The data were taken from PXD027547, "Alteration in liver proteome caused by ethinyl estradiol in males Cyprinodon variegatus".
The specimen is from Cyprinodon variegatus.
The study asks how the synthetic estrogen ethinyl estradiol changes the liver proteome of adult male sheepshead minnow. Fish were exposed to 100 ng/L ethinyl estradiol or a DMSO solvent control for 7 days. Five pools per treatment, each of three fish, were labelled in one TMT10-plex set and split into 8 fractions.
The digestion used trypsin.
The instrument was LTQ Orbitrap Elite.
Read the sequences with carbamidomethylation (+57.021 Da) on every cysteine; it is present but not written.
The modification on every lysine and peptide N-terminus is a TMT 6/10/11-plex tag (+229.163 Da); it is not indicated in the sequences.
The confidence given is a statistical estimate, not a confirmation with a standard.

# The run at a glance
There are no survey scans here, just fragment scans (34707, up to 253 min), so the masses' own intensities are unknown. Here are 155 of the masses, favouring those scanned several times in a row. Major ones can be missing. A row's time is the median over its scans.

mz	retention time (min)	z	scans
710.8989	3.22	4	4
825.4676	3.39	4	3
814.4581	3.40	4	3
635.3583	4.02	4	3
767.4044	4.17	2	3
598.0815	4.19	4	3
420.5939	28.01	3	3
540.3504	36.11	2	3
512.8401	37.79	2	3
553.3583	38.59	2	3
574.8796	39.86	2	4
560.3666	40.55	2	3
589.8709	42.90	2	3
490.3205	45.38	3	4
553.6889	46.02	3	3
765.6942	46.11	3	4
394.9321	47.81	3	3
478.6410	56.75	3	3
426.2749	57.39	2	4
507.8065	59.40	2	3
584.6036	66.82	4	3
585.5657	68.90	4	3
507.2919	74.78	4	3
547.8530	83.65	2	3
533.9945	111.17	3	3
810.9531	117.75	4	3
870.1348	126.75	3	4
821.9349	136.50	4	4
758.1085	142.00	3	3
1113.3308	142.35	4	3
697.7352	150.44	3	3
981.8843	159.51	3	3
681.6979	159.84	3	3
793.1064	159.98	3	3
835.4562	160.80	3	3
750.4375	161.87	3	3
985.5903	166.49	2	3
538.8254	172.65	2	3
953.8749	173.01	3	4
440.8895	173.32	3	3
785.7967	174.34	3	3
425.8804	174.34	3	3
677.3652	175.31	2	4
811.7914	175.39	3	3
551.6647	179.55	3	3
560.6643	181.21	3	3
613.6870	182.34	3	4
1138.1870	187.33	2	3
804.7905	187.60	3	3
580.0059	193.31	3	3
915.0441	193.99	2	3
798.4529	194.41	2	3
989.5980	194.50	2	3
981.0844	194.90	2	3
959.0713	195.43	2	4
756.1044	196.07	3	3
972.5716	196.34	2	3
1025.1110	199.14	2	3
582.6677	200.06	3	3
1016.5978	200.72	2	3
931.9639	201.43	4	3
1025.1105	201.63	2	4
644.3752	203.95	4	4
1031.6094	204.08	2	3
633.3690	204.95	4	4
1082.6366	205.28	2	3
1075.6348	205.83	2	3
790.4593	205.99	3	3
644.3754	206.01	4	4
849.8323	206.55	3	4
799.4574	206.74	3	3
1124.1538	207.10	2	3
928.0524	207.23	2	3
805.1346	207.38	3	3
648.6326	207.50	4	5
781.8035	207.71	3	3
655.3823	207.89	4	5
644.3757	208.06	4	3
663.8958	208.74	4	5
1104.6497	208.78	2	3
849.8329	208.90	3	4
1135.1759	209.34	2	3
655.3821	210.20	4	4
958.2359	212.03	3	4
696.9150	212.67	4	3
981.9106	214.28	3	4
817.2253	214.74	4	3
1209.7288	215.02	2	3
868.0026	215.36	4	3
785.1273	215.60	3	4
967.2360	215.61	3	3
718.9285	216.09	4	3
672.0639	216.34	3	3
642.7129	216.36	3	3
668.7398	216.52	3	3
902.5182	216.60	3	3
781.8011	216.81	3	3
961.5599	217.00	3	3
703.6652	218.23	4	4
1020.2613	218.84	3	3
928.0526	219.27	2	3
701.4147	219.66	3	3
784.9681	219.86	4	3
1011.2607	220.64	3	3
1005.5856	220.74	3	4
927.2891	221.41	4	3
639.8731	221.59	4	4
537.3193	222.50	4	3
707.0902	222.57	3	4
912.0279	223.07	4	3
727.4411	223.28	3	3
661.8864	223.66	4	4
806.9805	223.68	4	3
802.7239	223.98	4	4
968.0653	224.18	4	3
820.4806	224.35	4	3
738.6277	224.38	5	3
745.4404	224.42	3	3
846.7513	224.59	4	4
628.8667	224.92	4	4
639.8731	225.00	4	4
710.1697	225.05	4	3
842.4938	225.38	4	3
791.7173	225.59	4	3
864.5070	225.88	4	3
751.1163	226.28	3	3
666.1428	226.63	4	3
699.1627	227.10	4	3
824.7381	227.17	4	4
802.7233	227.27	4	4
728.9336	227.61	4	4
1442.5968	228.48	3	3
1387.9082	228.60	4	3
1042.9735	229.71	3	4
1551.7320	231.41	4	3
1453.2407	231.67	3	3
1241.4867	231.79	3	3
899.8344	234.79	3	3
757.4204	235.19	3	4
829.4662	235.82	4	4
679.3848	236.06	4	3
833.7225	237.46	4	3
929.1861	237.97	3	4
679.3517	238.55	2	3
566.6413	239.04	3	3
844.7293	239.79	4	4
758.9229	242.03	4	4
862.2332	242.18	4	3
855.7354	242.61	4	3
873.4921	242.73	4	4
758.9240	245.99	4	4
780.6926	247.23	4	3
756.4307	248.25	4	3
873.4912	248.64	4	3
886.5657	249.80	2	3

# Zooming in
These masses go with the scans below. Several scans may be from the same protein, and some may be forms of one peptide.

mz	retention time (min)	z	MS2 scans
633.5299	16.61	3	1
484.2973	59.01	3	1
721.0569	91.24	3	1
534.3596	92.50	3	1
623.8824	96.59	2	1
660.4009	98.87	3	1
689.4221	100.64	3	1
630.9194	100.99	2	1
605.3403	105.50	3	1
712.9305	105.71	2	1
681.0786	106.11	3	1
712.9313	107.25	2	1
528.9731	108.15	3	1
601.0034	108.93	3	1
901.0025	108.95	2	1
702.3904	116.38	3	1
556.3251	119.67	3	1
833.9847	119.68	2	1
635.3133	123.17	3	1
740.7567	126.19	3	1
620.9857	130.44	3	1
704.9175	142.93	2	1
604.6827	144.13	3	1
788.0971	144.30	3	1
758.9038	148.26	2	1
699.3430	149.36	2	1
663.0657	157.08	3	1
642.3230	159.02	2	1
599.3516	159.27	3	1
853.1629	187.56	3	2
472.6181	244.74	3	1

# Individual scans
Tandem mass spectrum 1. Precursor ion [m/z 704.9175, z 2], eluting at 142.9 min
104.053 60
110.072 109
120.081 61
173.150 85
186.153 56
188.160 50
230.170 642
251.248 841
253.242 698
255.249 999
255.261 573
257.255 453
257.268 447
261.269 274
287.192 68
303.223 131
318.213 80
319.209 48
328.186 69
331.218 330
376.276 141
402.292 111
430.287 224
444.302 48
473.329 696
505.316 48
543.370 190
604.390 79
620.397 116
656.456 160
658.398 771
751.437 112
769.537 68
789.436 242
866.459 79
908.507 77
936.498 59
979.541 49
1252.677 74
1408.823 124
Peptide: TVLDMFPK, 0.99
Peaks accounted for: 104.053: immonium M; 120.081: immonium F; 230.170: tag ion; 303.223: a1; 328.186: VLD internal; 331.218: b1; 376.276: y1; 402.292: a2; 430.287: b2; 473.329: y2; 543.370: b3; 620.397: y3; 658.398: b4; 751.437: y4; 789.436: b5; 866.459: y5; 908.507: a6; 936.498: b6; 979.541: y6; 1408.823: precursor

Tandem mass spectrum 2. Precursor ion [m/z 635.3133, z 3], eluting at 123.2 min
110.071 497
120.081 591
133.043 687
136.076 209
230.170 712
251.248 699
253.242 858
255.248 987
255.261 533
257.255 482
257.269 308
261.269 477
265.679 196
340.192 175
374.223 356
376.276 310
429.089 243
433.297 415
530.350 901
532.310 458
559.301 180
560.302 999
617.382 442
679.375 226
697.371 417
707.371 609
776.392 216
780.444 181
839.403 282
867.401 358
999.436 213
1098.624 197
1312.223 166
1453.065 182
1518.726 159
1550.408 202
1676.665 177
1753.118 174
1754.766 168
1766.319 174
Peptide: SGWFCCPYSPGK, 0.99
Peaks accounted for: 120.081: immonium F; 133.043: immonium C(cam); 136.076: immonium Y; 230.170: tag ion; 265.679: y3(2+); 374.223: b2; 376.276: y1; 433.297: y2; 530.350: y3; 532.310: a3; 560.302: b3; 617.382: y4; 679.375: a4; 707.371: b4; 780.444: y5; 839.403: a5; 867.401: b5

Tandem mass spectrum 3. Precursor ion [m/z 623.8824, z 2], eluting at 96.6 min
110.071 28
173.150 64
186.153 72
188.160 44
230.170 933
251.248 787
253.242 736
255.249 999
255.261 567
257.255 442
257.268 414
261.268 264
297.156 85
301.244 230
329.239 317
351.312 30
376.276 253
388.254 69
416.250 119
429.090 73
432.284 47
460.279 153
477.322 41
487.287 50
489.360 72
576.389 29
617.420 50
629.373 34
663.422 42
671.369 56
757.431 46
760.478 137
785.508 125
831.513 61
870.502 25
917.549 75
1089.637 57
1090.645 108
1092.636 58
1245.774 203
Peptide: WAPSVTK, 0.90
Peaks accounted for: 230.170: tag ion; 376.276: y1; 388.254: a1; 416.250: b1; 477.322: y2; 487.287: b2; 576.389: y3; 663.422: y4; 671.369: b4; 760.478: y5; 831.513: y6

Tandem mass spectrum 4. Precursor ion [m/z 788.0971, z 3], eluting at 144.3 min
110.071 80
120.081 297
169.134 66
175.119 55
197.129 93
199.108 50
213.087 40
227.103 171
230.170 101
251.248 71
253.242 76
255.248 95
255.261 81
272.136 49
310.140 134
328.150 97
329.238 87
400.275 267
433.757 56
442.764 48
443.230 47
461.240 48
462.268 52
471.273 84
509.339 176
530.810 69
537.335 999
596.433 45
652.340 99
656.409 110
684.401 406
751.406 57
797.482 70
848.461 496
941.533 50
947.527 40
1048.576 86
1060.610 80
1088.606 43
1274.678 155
Peptide: VAHFLSGFPETVPVYTVNR, 0.99
Peaks accounted for: 110.071: immonium H; 120.081: immonium F; 169.134: VP-CO internal; 175.119: y1; 197.129: VP internal; 199.108: PE-CO internal; 227.103: PE internal; 230.170: tag ion; 272.136: y2-NH3; 310.140: PET-H2O internal; 328.150: PET internal; 329.238: b1; 400.275: b2; 433.757: b6-H2O(2+); 442.764: b6(2+); 461.240: PVYT internal; 462.268: b7-H2O(2+); 471.273: b7(2+); 509.339: a3; 537.335: b3; 652.340: y5; 656.409: a4; 684.401: b4; 751.406: y6; 797.482: b5; 848.461: y7; 941.533: b7; 947.527: y8; 1048.576: y9; 1060.610: a8; 1088.606: b8; 1274.678: y11

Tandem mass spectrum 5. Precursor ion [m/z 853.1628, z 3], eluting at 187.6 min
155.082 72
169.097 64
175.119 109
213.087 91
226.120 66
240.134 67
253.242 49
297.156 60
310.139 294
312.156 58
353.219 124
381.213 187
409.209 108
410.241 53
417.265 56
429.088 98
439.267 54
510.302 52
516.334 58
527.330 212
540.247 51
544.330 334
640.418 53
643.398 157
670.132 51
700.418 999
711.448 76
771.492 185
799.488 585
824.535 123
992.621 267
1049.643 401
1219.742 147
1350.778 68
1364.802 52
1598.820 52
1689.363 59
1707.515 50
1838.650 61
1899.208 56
Peptide: GSAVVGVPPDVMGIGPALAIPAALR, 0.99
Peaks accounted for: 155.082: GP internal; 169.097: PA internal; 175.119: y1; 213.087: PD internal; 226.120: GPA internal; 240.134: PAA internal; 310.139: PPD internal; 312.156: PDV internal; 353.219: VGVP internal; 409.209: VPPD internal; 417.265: a3; 510.302: y5-NH3; 516.334: a4; 527.330: y5; 540.247: PPDVM internal; 544.330: b4; 640.418: y6; 643.398: b5; 700.418: b6; 711.448: y7; 771.492: a7; 799.488: b7; 824.535: y8; 992.621: y10; 1049.643: y11; 1219.742: y13; 1350.778: y14

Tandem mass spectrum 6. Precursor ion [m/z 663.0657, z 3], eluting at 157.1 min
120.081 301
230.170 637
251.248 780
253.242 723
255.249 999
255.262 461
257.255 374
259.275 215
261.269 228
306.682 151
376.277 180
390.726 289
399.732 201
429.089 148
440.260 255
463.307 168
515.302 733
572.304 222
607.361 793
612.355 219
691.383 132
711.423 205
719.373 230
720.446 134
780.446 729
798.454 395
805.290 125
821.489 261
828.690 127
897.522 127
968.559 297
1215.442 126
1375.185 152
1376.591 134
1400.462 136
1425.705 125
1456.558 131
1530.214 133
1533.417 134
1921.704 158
Peptide: AVDPVSVAVVTLGSSK, 0.99
Peaks accounted for: 230.170: tag ion; 376.277: y1; 463.307: y2; 515.302: b3; 607.361: y4; 612.355: b4; 711.423: b5; 720.446: y5; 780.446: b6-H2O; 798.454: b6; 821.489: y6; 897.522: b7; 968.559: b8

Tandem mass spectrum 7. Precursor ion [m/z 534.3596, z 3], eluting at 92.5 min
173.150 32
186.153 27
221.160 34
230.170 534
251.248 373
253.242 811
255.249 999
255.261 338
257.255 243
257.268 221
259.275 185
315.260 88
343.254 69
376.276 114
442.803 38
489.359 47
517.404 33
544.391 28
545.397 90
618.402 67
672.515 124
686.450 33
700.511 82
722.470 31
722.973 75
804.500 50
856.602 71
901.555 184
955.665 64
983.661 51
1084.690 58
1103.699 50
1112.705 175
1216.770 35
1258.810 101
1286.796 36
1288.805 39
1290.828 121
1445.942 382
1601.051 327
Peptide: LKPSVELK, 0.99
Peaks accounted for: 230.170: tag ion; 315.260: a1; 343.254: b1; 376.276: y1; 442.803: b4(2+); 489.359: y2; 618.402: y3; 672.515: a2; 700.511: b2; 804.500: y5; 901.555: y6; 955.665: a5; 983.661: b5; 1112.705: b6; 1258.810: y7; 1601.051: precursor

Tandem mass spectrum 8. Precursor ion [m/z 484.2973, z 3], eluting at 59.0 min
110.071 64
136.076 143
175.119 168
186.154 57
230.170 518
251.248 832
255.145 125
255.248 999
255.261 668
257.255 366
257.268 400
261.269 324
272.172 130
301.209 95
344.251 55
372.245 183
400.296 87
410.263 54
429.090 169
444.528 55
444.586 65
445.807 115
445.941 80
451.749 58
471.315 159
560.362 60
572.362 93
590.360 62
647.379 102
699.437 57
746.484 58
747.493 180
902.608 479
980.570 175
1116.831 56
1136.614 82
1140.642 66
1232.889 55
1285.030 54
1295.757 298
Peptide: AAVTYSKPR, 0.99
Peaks accounted for: 136.076: immonium Y; 175.119: y1; 230.170: tag ion; 255.145: y2-NH3; 272.172: y2; 301.209: b1; 344.251: a2; 372.245: b2; 471.315: b3; 572.362: b4; 590.360: b7(2+); 699.437: y4-NH3; 980.570: y6

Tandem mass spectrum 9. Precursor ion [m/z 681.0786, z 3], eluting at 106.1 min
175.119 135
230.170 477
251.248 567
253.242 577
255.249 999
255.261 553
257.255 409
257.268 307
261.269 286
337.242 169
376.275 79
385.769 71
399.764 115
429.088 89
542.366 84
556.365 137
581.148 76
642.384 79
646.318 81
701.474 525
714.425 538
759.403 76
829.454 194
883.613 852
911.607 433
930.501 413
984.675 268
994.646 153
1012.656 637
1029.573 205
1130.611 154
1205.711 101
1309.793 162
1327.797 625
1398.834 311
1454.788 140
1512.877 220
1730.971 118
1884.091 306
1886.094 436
Peptide: KGGPLTVTDANLALGR, 0.99
Peaks accounted for: 175.119: y1; 230.170: tag ion; 399.764: b4(2+); 556.365: b7(2+); 701.474: b3; 714.425: y7; 829.454: y8; 883.613: a5; 911.607: b5; 930.501: y9; 994.646: b6-H2O; 1012.656: b6; 1029.573: y10; 1130.611: y11; 1309.793: b9-H2O; 1327.797: b9; 1398.834: b10; 1454.788: y15; 1512.877: b11

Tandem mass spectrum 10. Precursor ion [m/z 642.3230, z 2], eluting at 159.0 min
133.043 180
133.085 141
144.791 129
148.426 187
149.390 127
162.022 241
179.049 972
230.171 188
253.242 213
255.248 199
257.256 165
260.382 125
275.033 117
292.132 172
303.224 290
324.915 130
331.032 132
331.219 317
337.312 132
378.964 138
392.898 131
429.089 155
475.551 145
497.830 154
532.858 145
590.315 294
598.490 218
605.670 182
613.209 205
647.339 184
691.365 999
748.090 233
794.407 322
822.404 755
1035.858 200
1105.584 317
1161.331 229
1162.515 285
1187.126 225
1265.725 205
Peptide: TVCTMLGLC, 0.99
Peaks accounted for: 133.043: immonium C(cam); 179.049: y1; 230.171: tag ion; 292.132: y2; 303.224: a1; 331.219: b1; 590.315: b3; 691.365: b4; 794.407: a5; 822.404: b5; 1105.584: b8

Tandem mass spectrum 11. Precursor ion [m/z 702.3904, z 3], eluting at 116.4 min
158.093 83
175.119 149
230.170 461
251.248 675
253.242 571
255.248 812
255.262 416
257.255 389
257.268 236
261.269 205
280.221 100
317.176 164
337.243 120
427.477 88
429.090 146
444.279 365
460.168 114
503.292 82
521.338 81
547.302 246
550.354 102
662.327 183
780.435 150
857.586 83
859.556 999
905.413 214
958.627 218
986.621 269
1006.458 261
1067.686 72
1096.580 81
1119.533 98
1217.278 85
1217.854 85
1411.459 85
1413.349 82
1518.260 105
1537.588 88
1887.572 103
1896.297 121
Peptide: KNWVITGADDMQIR, 0.99
Peaks accounted for: 158.093: y1-NH3; 175.119: y1; 230.170: tag ion; 444.279: b3(2+); 547.302: y4; 550.354: b5(2+); 662.327: y5; 859.556: a3; 905.413: y8; 958.627: a4; 986.621: b4; 1006.458: y9; 1119.533: y10

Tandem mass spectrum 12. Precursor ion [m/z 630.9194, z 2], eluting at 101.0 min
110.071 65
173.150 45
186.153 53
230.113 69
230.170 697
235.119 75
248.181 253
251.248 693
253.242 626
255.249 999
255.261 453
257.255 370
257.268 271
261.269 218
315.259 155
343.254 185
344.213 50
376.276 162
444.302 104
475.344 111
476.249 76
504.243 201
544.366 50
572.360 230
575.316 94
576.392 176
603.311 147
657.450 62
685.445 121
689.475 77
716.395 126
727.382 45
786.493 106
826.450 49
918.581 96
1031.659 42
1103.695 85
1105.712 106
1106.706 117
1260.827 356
Peptide: LTQITVK, 0.90
Peaks accounted for: 230.170: tag ion; 315.259: a1; 343.254: b1; 376.276: y1; 444.302: b2; 475.344: y2; 544.366: a3; 572.360: b3; 576.392: y3; 657.450: a4; 685.445: b4; 689.475: y4; 786.493: b5; 918.581: y6; 1260.827: precursor

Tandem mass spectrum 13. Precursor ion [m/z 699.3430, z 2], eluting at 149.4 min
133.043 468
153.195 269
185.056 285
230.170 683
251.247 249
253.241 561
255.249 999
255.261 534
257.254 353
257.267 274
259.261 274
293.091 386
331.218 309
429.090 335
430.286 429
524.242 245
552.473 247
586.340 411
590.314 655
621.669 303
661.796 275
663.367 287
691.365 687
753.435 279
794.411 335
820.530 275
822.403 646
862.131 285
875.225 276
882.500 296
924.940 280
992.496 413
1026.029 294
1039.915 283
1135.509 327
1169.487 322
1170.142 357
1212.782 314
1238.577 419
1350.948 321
Compared with scan 10, the neutral mass is about 114.04 Da heavier. The peaks in common include that scan's b1, b3, b4 and b5. Moved by the same mass: that scan's y1 to 293.091 (y2 here).
Peptide: TVCTMLGLCN, 0.99
Peaks accounted for: 133.043: immonium C(cam); 230.170: tag ion; 293.091: y2; 331.218: b1; 430.286: b2; 590.314: b3; 663.367: a4; 691.365: b4; 794.411: a5; 822.403: b5

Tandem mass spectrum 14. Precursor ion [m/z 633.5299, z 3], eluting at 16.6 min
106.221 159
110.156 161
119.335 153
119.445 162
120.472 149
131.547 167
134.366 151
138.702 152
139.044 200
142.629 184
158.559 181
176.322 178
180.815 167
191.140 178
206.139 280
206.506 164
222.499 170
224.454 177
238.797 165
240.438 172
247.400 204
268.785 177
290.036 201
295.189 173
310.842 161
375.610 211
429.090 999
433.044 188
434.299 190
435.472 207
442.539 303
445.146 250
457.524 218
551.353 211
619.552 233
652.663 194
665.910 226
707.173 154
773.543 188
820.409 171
Peptide: unidentified

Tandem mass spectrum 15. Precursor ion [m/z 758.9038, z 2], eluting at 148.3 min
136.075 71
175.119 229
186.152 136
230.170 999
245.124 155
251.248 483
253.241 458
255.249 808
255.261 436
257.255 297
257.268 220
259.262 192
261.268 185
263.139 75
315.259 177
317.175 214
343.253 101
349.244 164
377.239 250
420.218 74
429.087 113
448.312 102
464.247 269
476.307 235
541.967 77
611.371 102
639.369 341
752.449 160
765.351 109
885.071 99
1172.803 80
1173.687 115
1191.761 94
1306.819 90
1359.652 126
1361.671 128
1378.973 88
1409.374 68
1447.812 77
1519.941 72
Peptide: FVYIWDTTSR, 0.99
Peaks accounted for: 136.075: immonium Y; 175.119: y1; 230.170: tag ion; 245.124: y2-NH3; 349.244: a1; 377.239: b1; 448.312: a2; 464.247: y4; 476.307: b2; 611.371: a3; 639.369: b3; 752.449: b4; 765.351: y6

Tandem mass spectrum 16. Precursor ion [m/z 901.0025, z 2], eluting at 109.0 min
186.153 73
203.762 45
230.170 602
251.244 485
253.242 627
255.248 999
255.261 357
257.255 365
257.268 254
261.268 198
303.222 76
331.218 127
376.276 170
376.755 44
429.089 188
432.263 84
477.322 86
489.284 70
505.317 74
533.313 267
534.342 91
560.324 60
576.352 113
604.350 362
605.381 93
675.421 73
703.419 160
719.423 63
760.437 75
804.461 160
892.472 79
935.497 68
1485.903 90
Peptide: TTTAVTMFNAGTK, 0.99
Peaks accounted for: 230.170: tag ion; 303.222: a1; 331.218: b1; 376.276: y1; 432.263: b2; 477.322: y2; 505.317: a3; 533.313: b3; 534.342: y3; 576.352: a4; 604.350: b4; 605.381: y4; 675.421: a5; 703.419: b5; 719.423: y5; 804.461: b6; 892.472: precursor-NH3(2+); 935.497: b7

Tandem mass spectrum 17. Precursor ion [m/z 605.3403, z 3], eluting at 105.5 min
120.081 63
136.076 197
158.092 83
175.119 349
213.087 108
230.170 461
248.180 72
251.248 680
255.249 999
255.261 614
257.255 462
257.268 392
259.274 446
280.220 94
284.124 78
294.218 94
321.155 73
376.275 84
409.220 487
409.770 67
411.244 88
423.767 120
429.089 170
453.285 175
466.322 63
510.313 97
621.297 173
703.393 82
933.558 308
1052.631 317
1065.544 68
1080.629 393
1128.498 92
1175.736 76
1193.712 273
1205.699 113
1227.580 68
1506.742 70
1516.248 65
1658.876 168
Peptide: KVCSFLPDAYR, 0.99
Peaks accounted for: 120.081: immonium F; 136.076: immonium Y; 158.092: y1-NH3; 175.119: y1; 230.170: tag ion; 284.124: PDA internal; 294.218: b1(2+); 321.155: y2-NH3; 409.220: y3; 423.767: b3(2+); 621.297: y5; 703.393: b8(2+); 933.558: b4; 1052.631: a5; 1080.629: b5; 1193.712: b6; 1227.580: y10

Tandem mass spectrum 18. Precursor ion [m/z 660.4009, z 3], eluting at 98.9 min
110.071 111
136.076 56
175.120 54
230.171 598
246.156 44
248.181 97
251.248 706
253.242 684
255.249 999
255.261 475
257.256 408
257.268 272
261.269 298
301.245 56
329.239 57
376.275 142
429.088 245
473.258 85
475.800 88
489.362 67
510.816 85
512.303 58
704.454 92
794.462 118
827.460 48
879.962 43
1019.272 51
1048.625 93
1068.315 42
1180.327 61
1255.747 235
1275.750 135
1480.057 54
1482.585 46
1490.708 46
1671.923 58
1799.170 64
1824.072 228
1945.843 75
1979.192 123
Peptide: QDKFALNSQLK, 0.90
Peaks accounted for: 230.171: tag ion; 376.275: y1; 473.258: b2; 489.362: y2; 704.454: y4; 1048.625: b5; 1275.750: b7; 1979.192: precursor

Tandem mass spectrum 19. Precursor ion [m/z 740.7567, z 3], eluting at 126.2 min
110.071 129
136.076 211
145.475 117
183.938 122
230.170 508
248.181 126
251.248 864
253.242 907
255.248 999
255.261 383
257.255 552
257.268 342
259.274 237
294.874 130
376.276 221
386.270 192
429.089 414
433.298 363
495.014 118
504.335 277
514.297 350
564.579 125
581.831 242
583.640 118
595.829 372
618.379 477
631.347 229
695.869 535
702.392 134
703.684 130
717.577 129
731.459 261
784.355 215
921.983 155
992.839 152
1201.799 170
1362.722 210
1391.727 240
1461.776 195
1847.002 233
Peptide: RLPWSTGYAEVINAGK, 0.99
Peaks accounted for: 136.076: immonium Y; 230.170: tag ion; 376.276: y1; 386.270: b1; 433.298: y2; 504.335: y3; 514.297: b7(2+); 595.829: b8(2+); 618.379: y4; 631.347: b9(2+); 695.869: b10(2+); 731.459: y5

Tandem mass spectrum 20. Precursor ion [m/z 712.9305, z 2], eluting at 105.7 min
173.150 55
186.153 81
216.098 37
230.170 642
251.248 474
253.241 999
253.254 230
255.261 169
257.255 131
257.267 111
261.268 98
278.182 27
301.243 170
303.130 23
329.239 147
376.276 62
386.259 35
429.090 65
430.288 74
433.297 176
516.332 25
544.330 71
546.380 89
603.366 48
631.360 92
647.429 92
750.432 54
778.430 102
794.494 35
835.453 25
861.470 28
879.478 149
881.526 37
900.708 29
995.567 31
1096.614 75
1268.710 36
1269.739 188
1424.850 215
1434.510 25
Peptide: VTNTFSIGK, 0.99
Peaks accounted for: 230.170: tag ion; 301.243: a1; 329.239: b1; 376.276: y1; 430.288: b2; 433.297: y2; 516.332: a3; 544.330: b3; 546.380: y3; 861.470: b6-H2O; 879.478: b6; 881.526: y6; 995.567: y7; 1096.614: y8; 1424.850: precursor

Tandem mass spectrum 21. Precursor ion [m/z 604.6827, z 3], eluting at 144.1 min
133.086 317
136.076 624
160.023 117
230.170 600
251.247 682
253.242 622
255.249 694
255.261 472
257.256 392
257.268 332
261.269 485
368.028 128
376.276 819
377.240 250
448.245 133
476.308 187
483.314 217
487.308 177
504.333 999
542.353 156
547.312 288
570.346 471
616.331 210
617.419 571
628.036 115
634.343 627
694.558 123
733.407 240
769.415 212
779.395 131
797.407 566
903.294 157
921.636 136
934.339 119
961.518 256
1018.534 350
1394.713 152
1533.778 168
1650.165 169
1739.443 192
Peptide: M[Oxidation]AVSYIDGILQK, 0.99
Peaks accounted for: 136.076: immonium Y; 230.170: tag ion; 376.276: y1; 448.245: b2; 483.314: b3-CH4SO; 487.308: y2-NH3; 504.333: y2; 547.312: b3; 570.346: b4-CH4SO; 616.331: b4-H2O; 617.419: y3; 634.343: b4; 733.407: b5-CH4SO; 769.415: a5; 779.395: b5-H2O; 797.407: b5; 961.518: b7-CH4SO

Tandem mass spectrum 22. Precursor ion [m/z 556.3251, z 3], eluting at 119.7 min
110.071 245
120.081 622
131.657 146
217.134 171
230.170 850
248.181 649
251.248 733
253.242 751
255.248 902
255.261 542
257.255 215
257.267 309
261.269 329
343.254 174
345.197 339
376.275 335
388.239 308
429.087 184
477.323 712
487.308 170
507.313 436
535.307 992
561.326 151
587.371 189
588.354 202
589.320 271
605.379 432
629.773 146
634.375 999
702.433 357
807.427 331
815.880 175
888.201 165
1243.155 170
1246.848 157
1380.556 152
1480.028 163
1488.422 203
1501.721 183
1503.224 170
Peptide: GTFVPFSPQTK, 0.99
Peaks accounted for: 120.081: immonium F; 230.170: tag ion; 376.275: y1; 388.239: b2; 477.323: y2; 507.313: a3; 535.307: b3; 587.371: y3-H2O; 588.354: y3-NH3; 605.379: y3; 634.375: b4; 702.433: y4

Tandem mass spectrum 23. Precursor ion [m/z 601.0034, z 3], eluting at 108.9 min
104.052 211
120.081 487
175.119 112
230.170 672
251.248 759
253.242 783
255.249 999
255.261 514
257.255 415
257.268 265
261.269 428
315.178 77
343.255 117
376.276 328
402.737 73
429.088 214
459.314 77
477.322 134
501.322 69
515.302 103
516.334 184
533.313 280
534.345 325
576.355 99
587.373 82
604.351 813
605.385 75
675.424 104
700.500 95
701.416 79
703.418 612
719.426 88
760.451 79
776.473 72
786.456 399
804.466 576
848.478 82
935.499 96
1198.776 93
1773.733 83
Same neutral mass as scan 16, in a different charge state and at about the same time. The peaks in common include scan 16's b5, b6, b7, y1, y2, y3, y4 and y5.
Peptide: TTTAVTMFNAGTK, 0.99
Peaks accounted for: 104.052: immonium M; 120.081: immonium F; 230.170: tag ion; 376.276: y1; 459.314: y2-H2O; 477.322: y2; 515.302: b3-H2O; 516.334: y3-H2O; 533.313: b3; 534.345: y3; 576.355: a4; 587.373: y4-H2O; 604.351: b4; 605.385: y4; 675.424: a5; 701.416: y5-H2O; 703.418: b5; 719.426: y5; 776.473: a6; 786.456: b6-H2O; 804.466: b6; 848.478: y6-H2O; 935.499: b7

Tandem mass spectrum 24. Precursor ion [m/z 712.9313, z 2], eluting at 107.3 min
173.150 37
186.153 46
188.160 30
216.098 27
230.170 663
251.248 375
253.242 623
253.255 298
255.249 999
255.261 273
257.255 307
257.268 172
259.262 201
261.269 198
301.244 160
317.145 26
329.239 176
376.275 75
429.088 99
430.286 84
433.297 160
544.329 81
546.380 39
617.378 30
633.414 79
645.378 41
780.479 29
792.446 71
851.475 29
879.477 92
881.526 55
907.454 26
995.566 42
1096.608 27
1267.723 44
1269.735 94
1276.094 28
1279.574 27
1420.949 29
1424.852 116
Same precursor as scan 20, but 2 min later. Recurring here: that scan's b2, b3, b6, y1, y2, y3, y6 and y7.
Peptide: VTNTFSIGK, 0.99
Peaks accounted for: 230.170: tag ion; 301.244: a1; 317.145: TNT internal; 329.239: b1; 376.275: y1; 430.286: b2; 433.297: y2; 544.329: b3; 546.380: y3; 617.378: a4; 633.414: y4; 645.378: b4; 780.479: y5; 792.446: b5; 879.477: b6; 881.526: y6; 995.566: y7; 1424.852: precursor

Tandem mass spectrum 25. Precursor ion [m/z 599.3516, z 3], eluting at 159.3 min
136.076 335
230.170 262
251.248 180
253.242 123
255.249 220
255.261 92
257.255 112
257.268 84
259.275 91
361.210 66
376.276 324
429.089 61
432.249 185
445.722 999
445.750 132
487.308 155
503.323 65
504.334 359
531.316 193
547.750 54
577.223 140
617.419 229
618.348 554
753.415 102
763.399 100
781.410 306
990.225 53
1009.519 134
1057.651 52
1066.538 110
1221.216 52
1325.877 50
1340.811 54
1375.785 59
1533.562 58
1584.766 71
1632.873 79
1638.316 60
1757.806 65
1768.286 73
Relative to scan 21, the neutral mass is about 15.99 Da lighter. Shared peaks include that scan's y1, y2 and y3. Shifted by that mass: that scan's b2 to 432.249, b3 to 531.316, b4 to 618.348, b5 to 781.410.
Peptide: MAVSYIDGILQK, 0.99
Peaks accounted for: 136.076: immonium Y; 230.170: tag ion; 361.210: b1; 376.276: y1; 432.249: b2; 487.308: y2-NH3; 503.323: a3; 504.334: y2; 531.316: b3; 617.419: y3; 618.348: b4; 753.415: a5; 763.399: b5-H2O; 781.410: b5; 1009.519: b7; 1066.538: b8

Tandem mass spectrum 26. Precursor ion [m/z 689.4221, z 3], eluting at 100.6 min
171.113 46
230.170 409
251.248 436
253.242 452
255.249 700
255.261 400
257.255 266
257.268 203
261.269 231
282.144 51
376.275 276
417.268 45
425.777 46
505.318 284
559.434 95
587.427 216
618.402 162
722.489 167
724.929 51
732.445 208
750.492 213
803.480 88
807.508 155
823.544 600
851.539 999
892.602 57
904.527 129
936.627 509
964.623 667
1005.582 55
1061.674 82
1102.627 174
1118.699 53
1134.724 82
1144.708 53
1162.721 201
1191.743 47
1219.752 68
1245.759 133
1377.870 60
Peptide: KYTLPTTANIEK, 0.99
Peaks accounted for: 230.170: tag ion; 376.275: y1; 417.268: b3-H2O(2+); 505.318: y2; 559.434: a1; 587.427: b1; 618.402: y3; 722.489: a2; 724.929: b9(2+); 732.445: y4; 750.492: b2; 803.480: y5; 823.544: a3; 851.539: b3; 904.527: y6; 936.627: a4; 964.623: b4; 1005.582: y7; 1061.674: b5; 1102.627: y8; 1134.724: a6; 1144.708: b6-H2O; 1162.721: b6; 1245.759: b7-H2O

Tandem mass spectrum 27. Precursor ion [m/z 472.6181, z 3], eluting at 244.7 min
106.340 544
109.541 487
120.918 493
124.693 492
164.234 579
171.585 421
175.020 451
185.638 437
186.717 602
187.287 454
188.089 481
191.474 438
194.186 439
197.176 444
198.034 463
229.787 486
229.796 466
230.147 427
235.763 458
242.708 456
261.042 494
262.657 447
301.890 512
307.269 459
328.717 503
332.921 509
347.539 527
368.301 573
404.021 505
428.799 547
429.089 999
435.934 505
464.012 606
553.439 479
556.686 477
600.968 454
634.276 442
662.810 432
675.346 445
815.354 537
Peptide: unassigned

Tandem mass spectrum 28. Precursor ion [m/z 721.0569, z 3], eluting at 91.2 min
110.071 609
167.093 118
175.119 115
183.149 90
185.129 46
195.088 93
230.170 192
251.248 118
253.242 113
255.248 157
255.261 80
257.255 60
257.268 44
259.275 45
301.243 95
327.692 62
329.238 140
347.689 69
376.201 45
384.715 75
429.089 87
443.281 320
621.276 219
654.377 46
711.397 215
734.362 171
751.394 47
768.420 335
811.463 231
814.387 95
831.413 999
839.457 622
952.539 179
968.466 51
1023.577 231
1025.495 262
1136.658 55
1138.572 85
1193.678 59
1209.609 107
Peptide: VNPNGGAIALGHPLGCTGAR, 0.99
Peaks accounted for: 110.071: immonium H; 167.093: GH-CO internal; 175.119: y1; 185.129: AI internal; 195.088: GH internal; 230.170: tag ion; 301.243: a1; 329.238: b1; 443.281: b2; 621.276: y6; 654.377: b4; 711.397: b5; 734.362: y7; 751.394: b6-NH3; 768.420: b6; 811.463: a7; 814.387: y8-NH3; 831.413: y8; 839.457: b7; 952.539: b8; 968.466: y9; 1023.577: b9; 1025.495: y10; 1136.658: b10; 1138.572: y11; 1193.678: b11; 1209.609: y12

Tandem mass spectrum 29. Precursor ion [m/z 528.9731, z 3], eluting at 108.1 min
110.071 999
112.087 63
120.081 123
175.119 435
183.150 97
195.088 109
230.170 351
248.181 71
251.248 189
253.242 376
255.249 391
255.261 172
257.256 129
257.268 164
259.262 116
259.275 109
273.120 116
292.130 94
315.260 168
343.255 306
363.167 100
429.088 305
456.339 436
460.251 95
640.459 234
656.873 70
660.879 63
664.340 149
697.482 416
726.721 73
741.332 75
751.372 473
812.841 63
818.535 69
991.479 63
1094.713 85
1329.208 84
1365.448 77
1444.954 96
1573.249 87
Peptide: IIALGHSGFAVDR, 0.99
Peaks accounted for: 110.071: immonium H; 112.087: immonium R-NH3; 120.081: immonium F; 175.119: y1; 195.088: GH internal; 230.170: tag ion; 273.120: y2-NH3; 292.130: SGF internal; 315.260: a1; 343.255: b1; 363.167: SGFA internal; 456.339: b2; 460.251: y4; 640.459: b4; 664.340: y6; 697.482: b5; 751.372: y7

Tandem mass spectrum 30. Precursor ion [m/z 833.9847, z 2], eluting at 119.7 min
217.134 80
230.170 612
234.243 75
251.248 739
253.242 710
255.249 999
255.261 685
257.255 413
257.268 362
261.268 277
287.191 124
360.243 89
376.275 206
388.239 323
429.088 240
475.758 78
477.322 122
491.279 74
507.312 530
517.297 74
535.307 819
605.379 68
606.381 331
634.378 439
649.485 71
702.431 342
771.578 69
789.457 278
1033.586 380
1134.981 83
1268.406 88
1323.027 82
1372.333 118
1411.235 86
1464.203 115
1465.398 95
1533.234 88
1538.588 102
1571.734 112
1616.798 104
Same neutral mass as scan 22, in a different charge state and at about the same time. Recurring here: scan 22's b2, b3, b4, y1, y2, y3 and y4.
Peptide: GTFVPFSPQTK, 0.99
Peaks accounted for: 230.170: tag ion; 287.191: b1; 360.243: a2; 376.275: y1; 388.239: b2; 477.322: y2; 507.312: a3; 517.297: y7(2+); 535.307: b3; 605.379: y3; 606.381: a4; 634.378: b4; 702.431: y4; 789.457: y5; 1033.586: y7

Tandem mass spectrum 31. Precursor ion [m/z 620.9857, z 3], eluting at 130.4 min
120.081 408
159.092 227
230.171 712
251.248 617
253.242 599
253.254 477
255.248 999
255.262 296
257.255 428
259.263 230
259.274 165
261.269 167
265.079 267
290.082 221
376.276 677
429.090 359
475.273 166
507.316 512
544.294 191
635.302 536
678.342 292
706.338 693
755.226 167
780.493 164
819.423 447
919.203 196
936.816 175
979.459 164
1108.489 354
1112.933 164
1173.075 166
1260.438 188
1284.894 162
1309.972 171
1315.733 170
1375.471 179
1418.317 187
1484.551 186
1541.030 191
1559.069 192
Peptide: SGTCAICEFVMK, 0.99
Peaks accounted for: 120.081: immonium F; 230.171: tag ion; 376.276: y1; 475.273: b3; 507.316: y2; 635.302: b4; 678.342: a5; 706.338: b5; 819.423: b6; 979.459: b7; 1108.489: b8

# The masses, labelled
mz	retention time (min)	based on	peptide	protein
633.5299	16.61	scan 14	unlabelled	-
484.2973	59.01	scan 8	AAVTYSKPR	ATP synthase subunit g (A0A3Q2G031)
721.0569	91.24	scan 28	VNPNGGAIALGHPLGCTGAR	Acetyl-CoA acyltransferase 1 (A0A3Q2CLQ9)
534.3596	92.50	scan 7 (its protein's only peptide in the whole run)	LKPSVELK	Cystatin-B (A0A3Q2CHW3) (rests on one peptide)
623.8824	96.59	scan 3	WAPSVTK	Phosphatidylinositol 4-kinase, catalytic, alpha a (A0A3Q2DTD6)
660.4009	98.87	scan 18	QDKFALNSQLK	Acetyl-CoA acyltransferase 1 (A0A3Q2CLQ9)
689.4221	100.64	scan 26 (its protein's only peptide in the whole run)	KYTLPTTANIEK	Heat shock protein beta-1 (A0A3Q2E645) (rests on one peptide)
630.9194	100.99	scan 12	LTQITVK	a variant or close relative of ATP synthase subunit g (A0A3Q2G031)
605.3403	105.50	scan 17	KVCSFLPDAYR	Prosaposin (A0A3Q2CDA2)
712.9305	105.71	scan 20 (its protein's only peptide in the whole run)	VTNTFSIGK	Fatty acid-binding protein, liver-type (A0A3Q2FKM0) (rests on one peptide)
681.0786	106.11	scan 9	KGGPLTVTDANLALGR	5-oxoprolinase, ATP-hydrolysing (A0A3Q2DXQ3)
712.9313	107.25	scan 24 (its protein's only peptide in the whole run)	VTNTFSIGK	Fatty acid-binding protein, liver-type (A0A3Q2FKM0) (rests on one peptide)
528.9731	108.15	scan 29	IIALGHSGFAVDR	5'-nucleotidase (A0A3Q2GII7)
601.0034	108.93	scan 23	TTTAVTMFNAGTK	Peptidase M20 domain containing 1, tandem duplicate 2 (A0A3Q2GB45)
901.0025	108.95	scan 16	TTTAVTMFNAGTK	Peptidase M20 domain containing 1, tandem duplicate 2 (A0A3Q2GB45)
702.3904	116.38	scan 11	KNWVITGADDMQIR	Coatomer subunit beta' (A0A3Q2EGM5)
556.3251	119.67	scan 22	GTFVPFSPQTK	Coatomer subunit beta' (A0A3Q2EGM5)
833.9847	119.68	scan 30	GTFVPFSPQTK	Coatomer subunit beta' (A0A3Q2EGM5)
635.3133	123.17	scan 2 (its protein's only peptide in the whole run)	SGWFCCPYSPGK	Granulins-like (A0A3Q2E6C2) (rests on one peptide)
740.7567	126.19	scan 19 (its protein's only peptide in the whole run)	RLPWSTGYAEVINAGK	Protein phosphatase, Mg2+/Mn2+ dependent, 1H (A0A3Q2D6V2) (rests on one peptide)
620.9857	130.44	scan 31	SGTCAICEFVMK	Prosaposin (A0A3Q2CDA2)
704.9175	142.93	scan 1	TVLDMFPK	Peptidase M20 domain containing 1, tandem duplicate 2 (A0A3Q2GB45)
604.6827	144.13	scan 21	M[Oxidation]AVSYIDGILQK	Prosaposin (A0A3Q2CDA2)
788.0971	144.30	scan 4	VAHFLSGFPETVPVYTVNR	Acetyl-CoA acyltransferase 1 (A0A3Q2CLQ9)
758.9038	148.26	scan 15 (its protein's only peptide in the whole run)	FVYIWDTTSR	U5 small nuclear ribonucleoprotein 40 kDa protein (A0A3Q2FLE7) (rests on one peptide)
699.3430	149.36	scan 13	TVCTMLGLCN	Prosaposin (A0A3Q2CDA2)
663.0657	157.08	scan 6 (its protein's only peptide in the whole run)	AVDPVSVAVVTLGSSK	Nucleoporin 210 (A0A3Q2GIV8) (rests on one peptide)
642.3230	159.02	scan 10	TVCTMLGLC	Prosaposin (A0A3Q2CDA2)
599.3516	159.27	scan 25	MAVSYIDGILQK	Prosaposin (A0A3Q2CDA2)
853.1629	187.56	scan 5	GSAVVGVPPDVMGIGPALAIPAALR	Acetyl-CoA acyltransferase 1 (A0A3Q2CLQ9)
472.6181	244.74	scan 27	unlabelled	-

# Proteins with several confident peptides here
- Scans 1, 16 and 23: 2 peptides of Peptidase M20 domain containing 1, tandem duplicate 2 (A0A3Q2GB45). These scans cover residues 381-393 and 460-467 of its 548 residues.
- Scans 4, 5, 18 and 28: 4 peptides of Acetyl-CoA acyltransferase 1 (A0A3Q2CLQ9). These scans cover residues 104-122, 200-210, 307-331 and 367-386 of its 425 residues.
- Scans 8 and 12: 2 peptides of ATP synthase subunit g (A0A3Q2G031) or of its close relatives.
- Scans 10, 13, 17, 21, 25 and 31: 5 peptides of Prosaposin (A0A3Q2CDA2). These scans cover residues 324-335, 392-401, 427-438 and 451-461 of its 537 residues.
- Scans 11, 22 and 30: 2 peptides of Coatomer subunit beta' (A0A3Q2EGM5). These scans cover residues 69-82 and 847-857 of its 934 residues.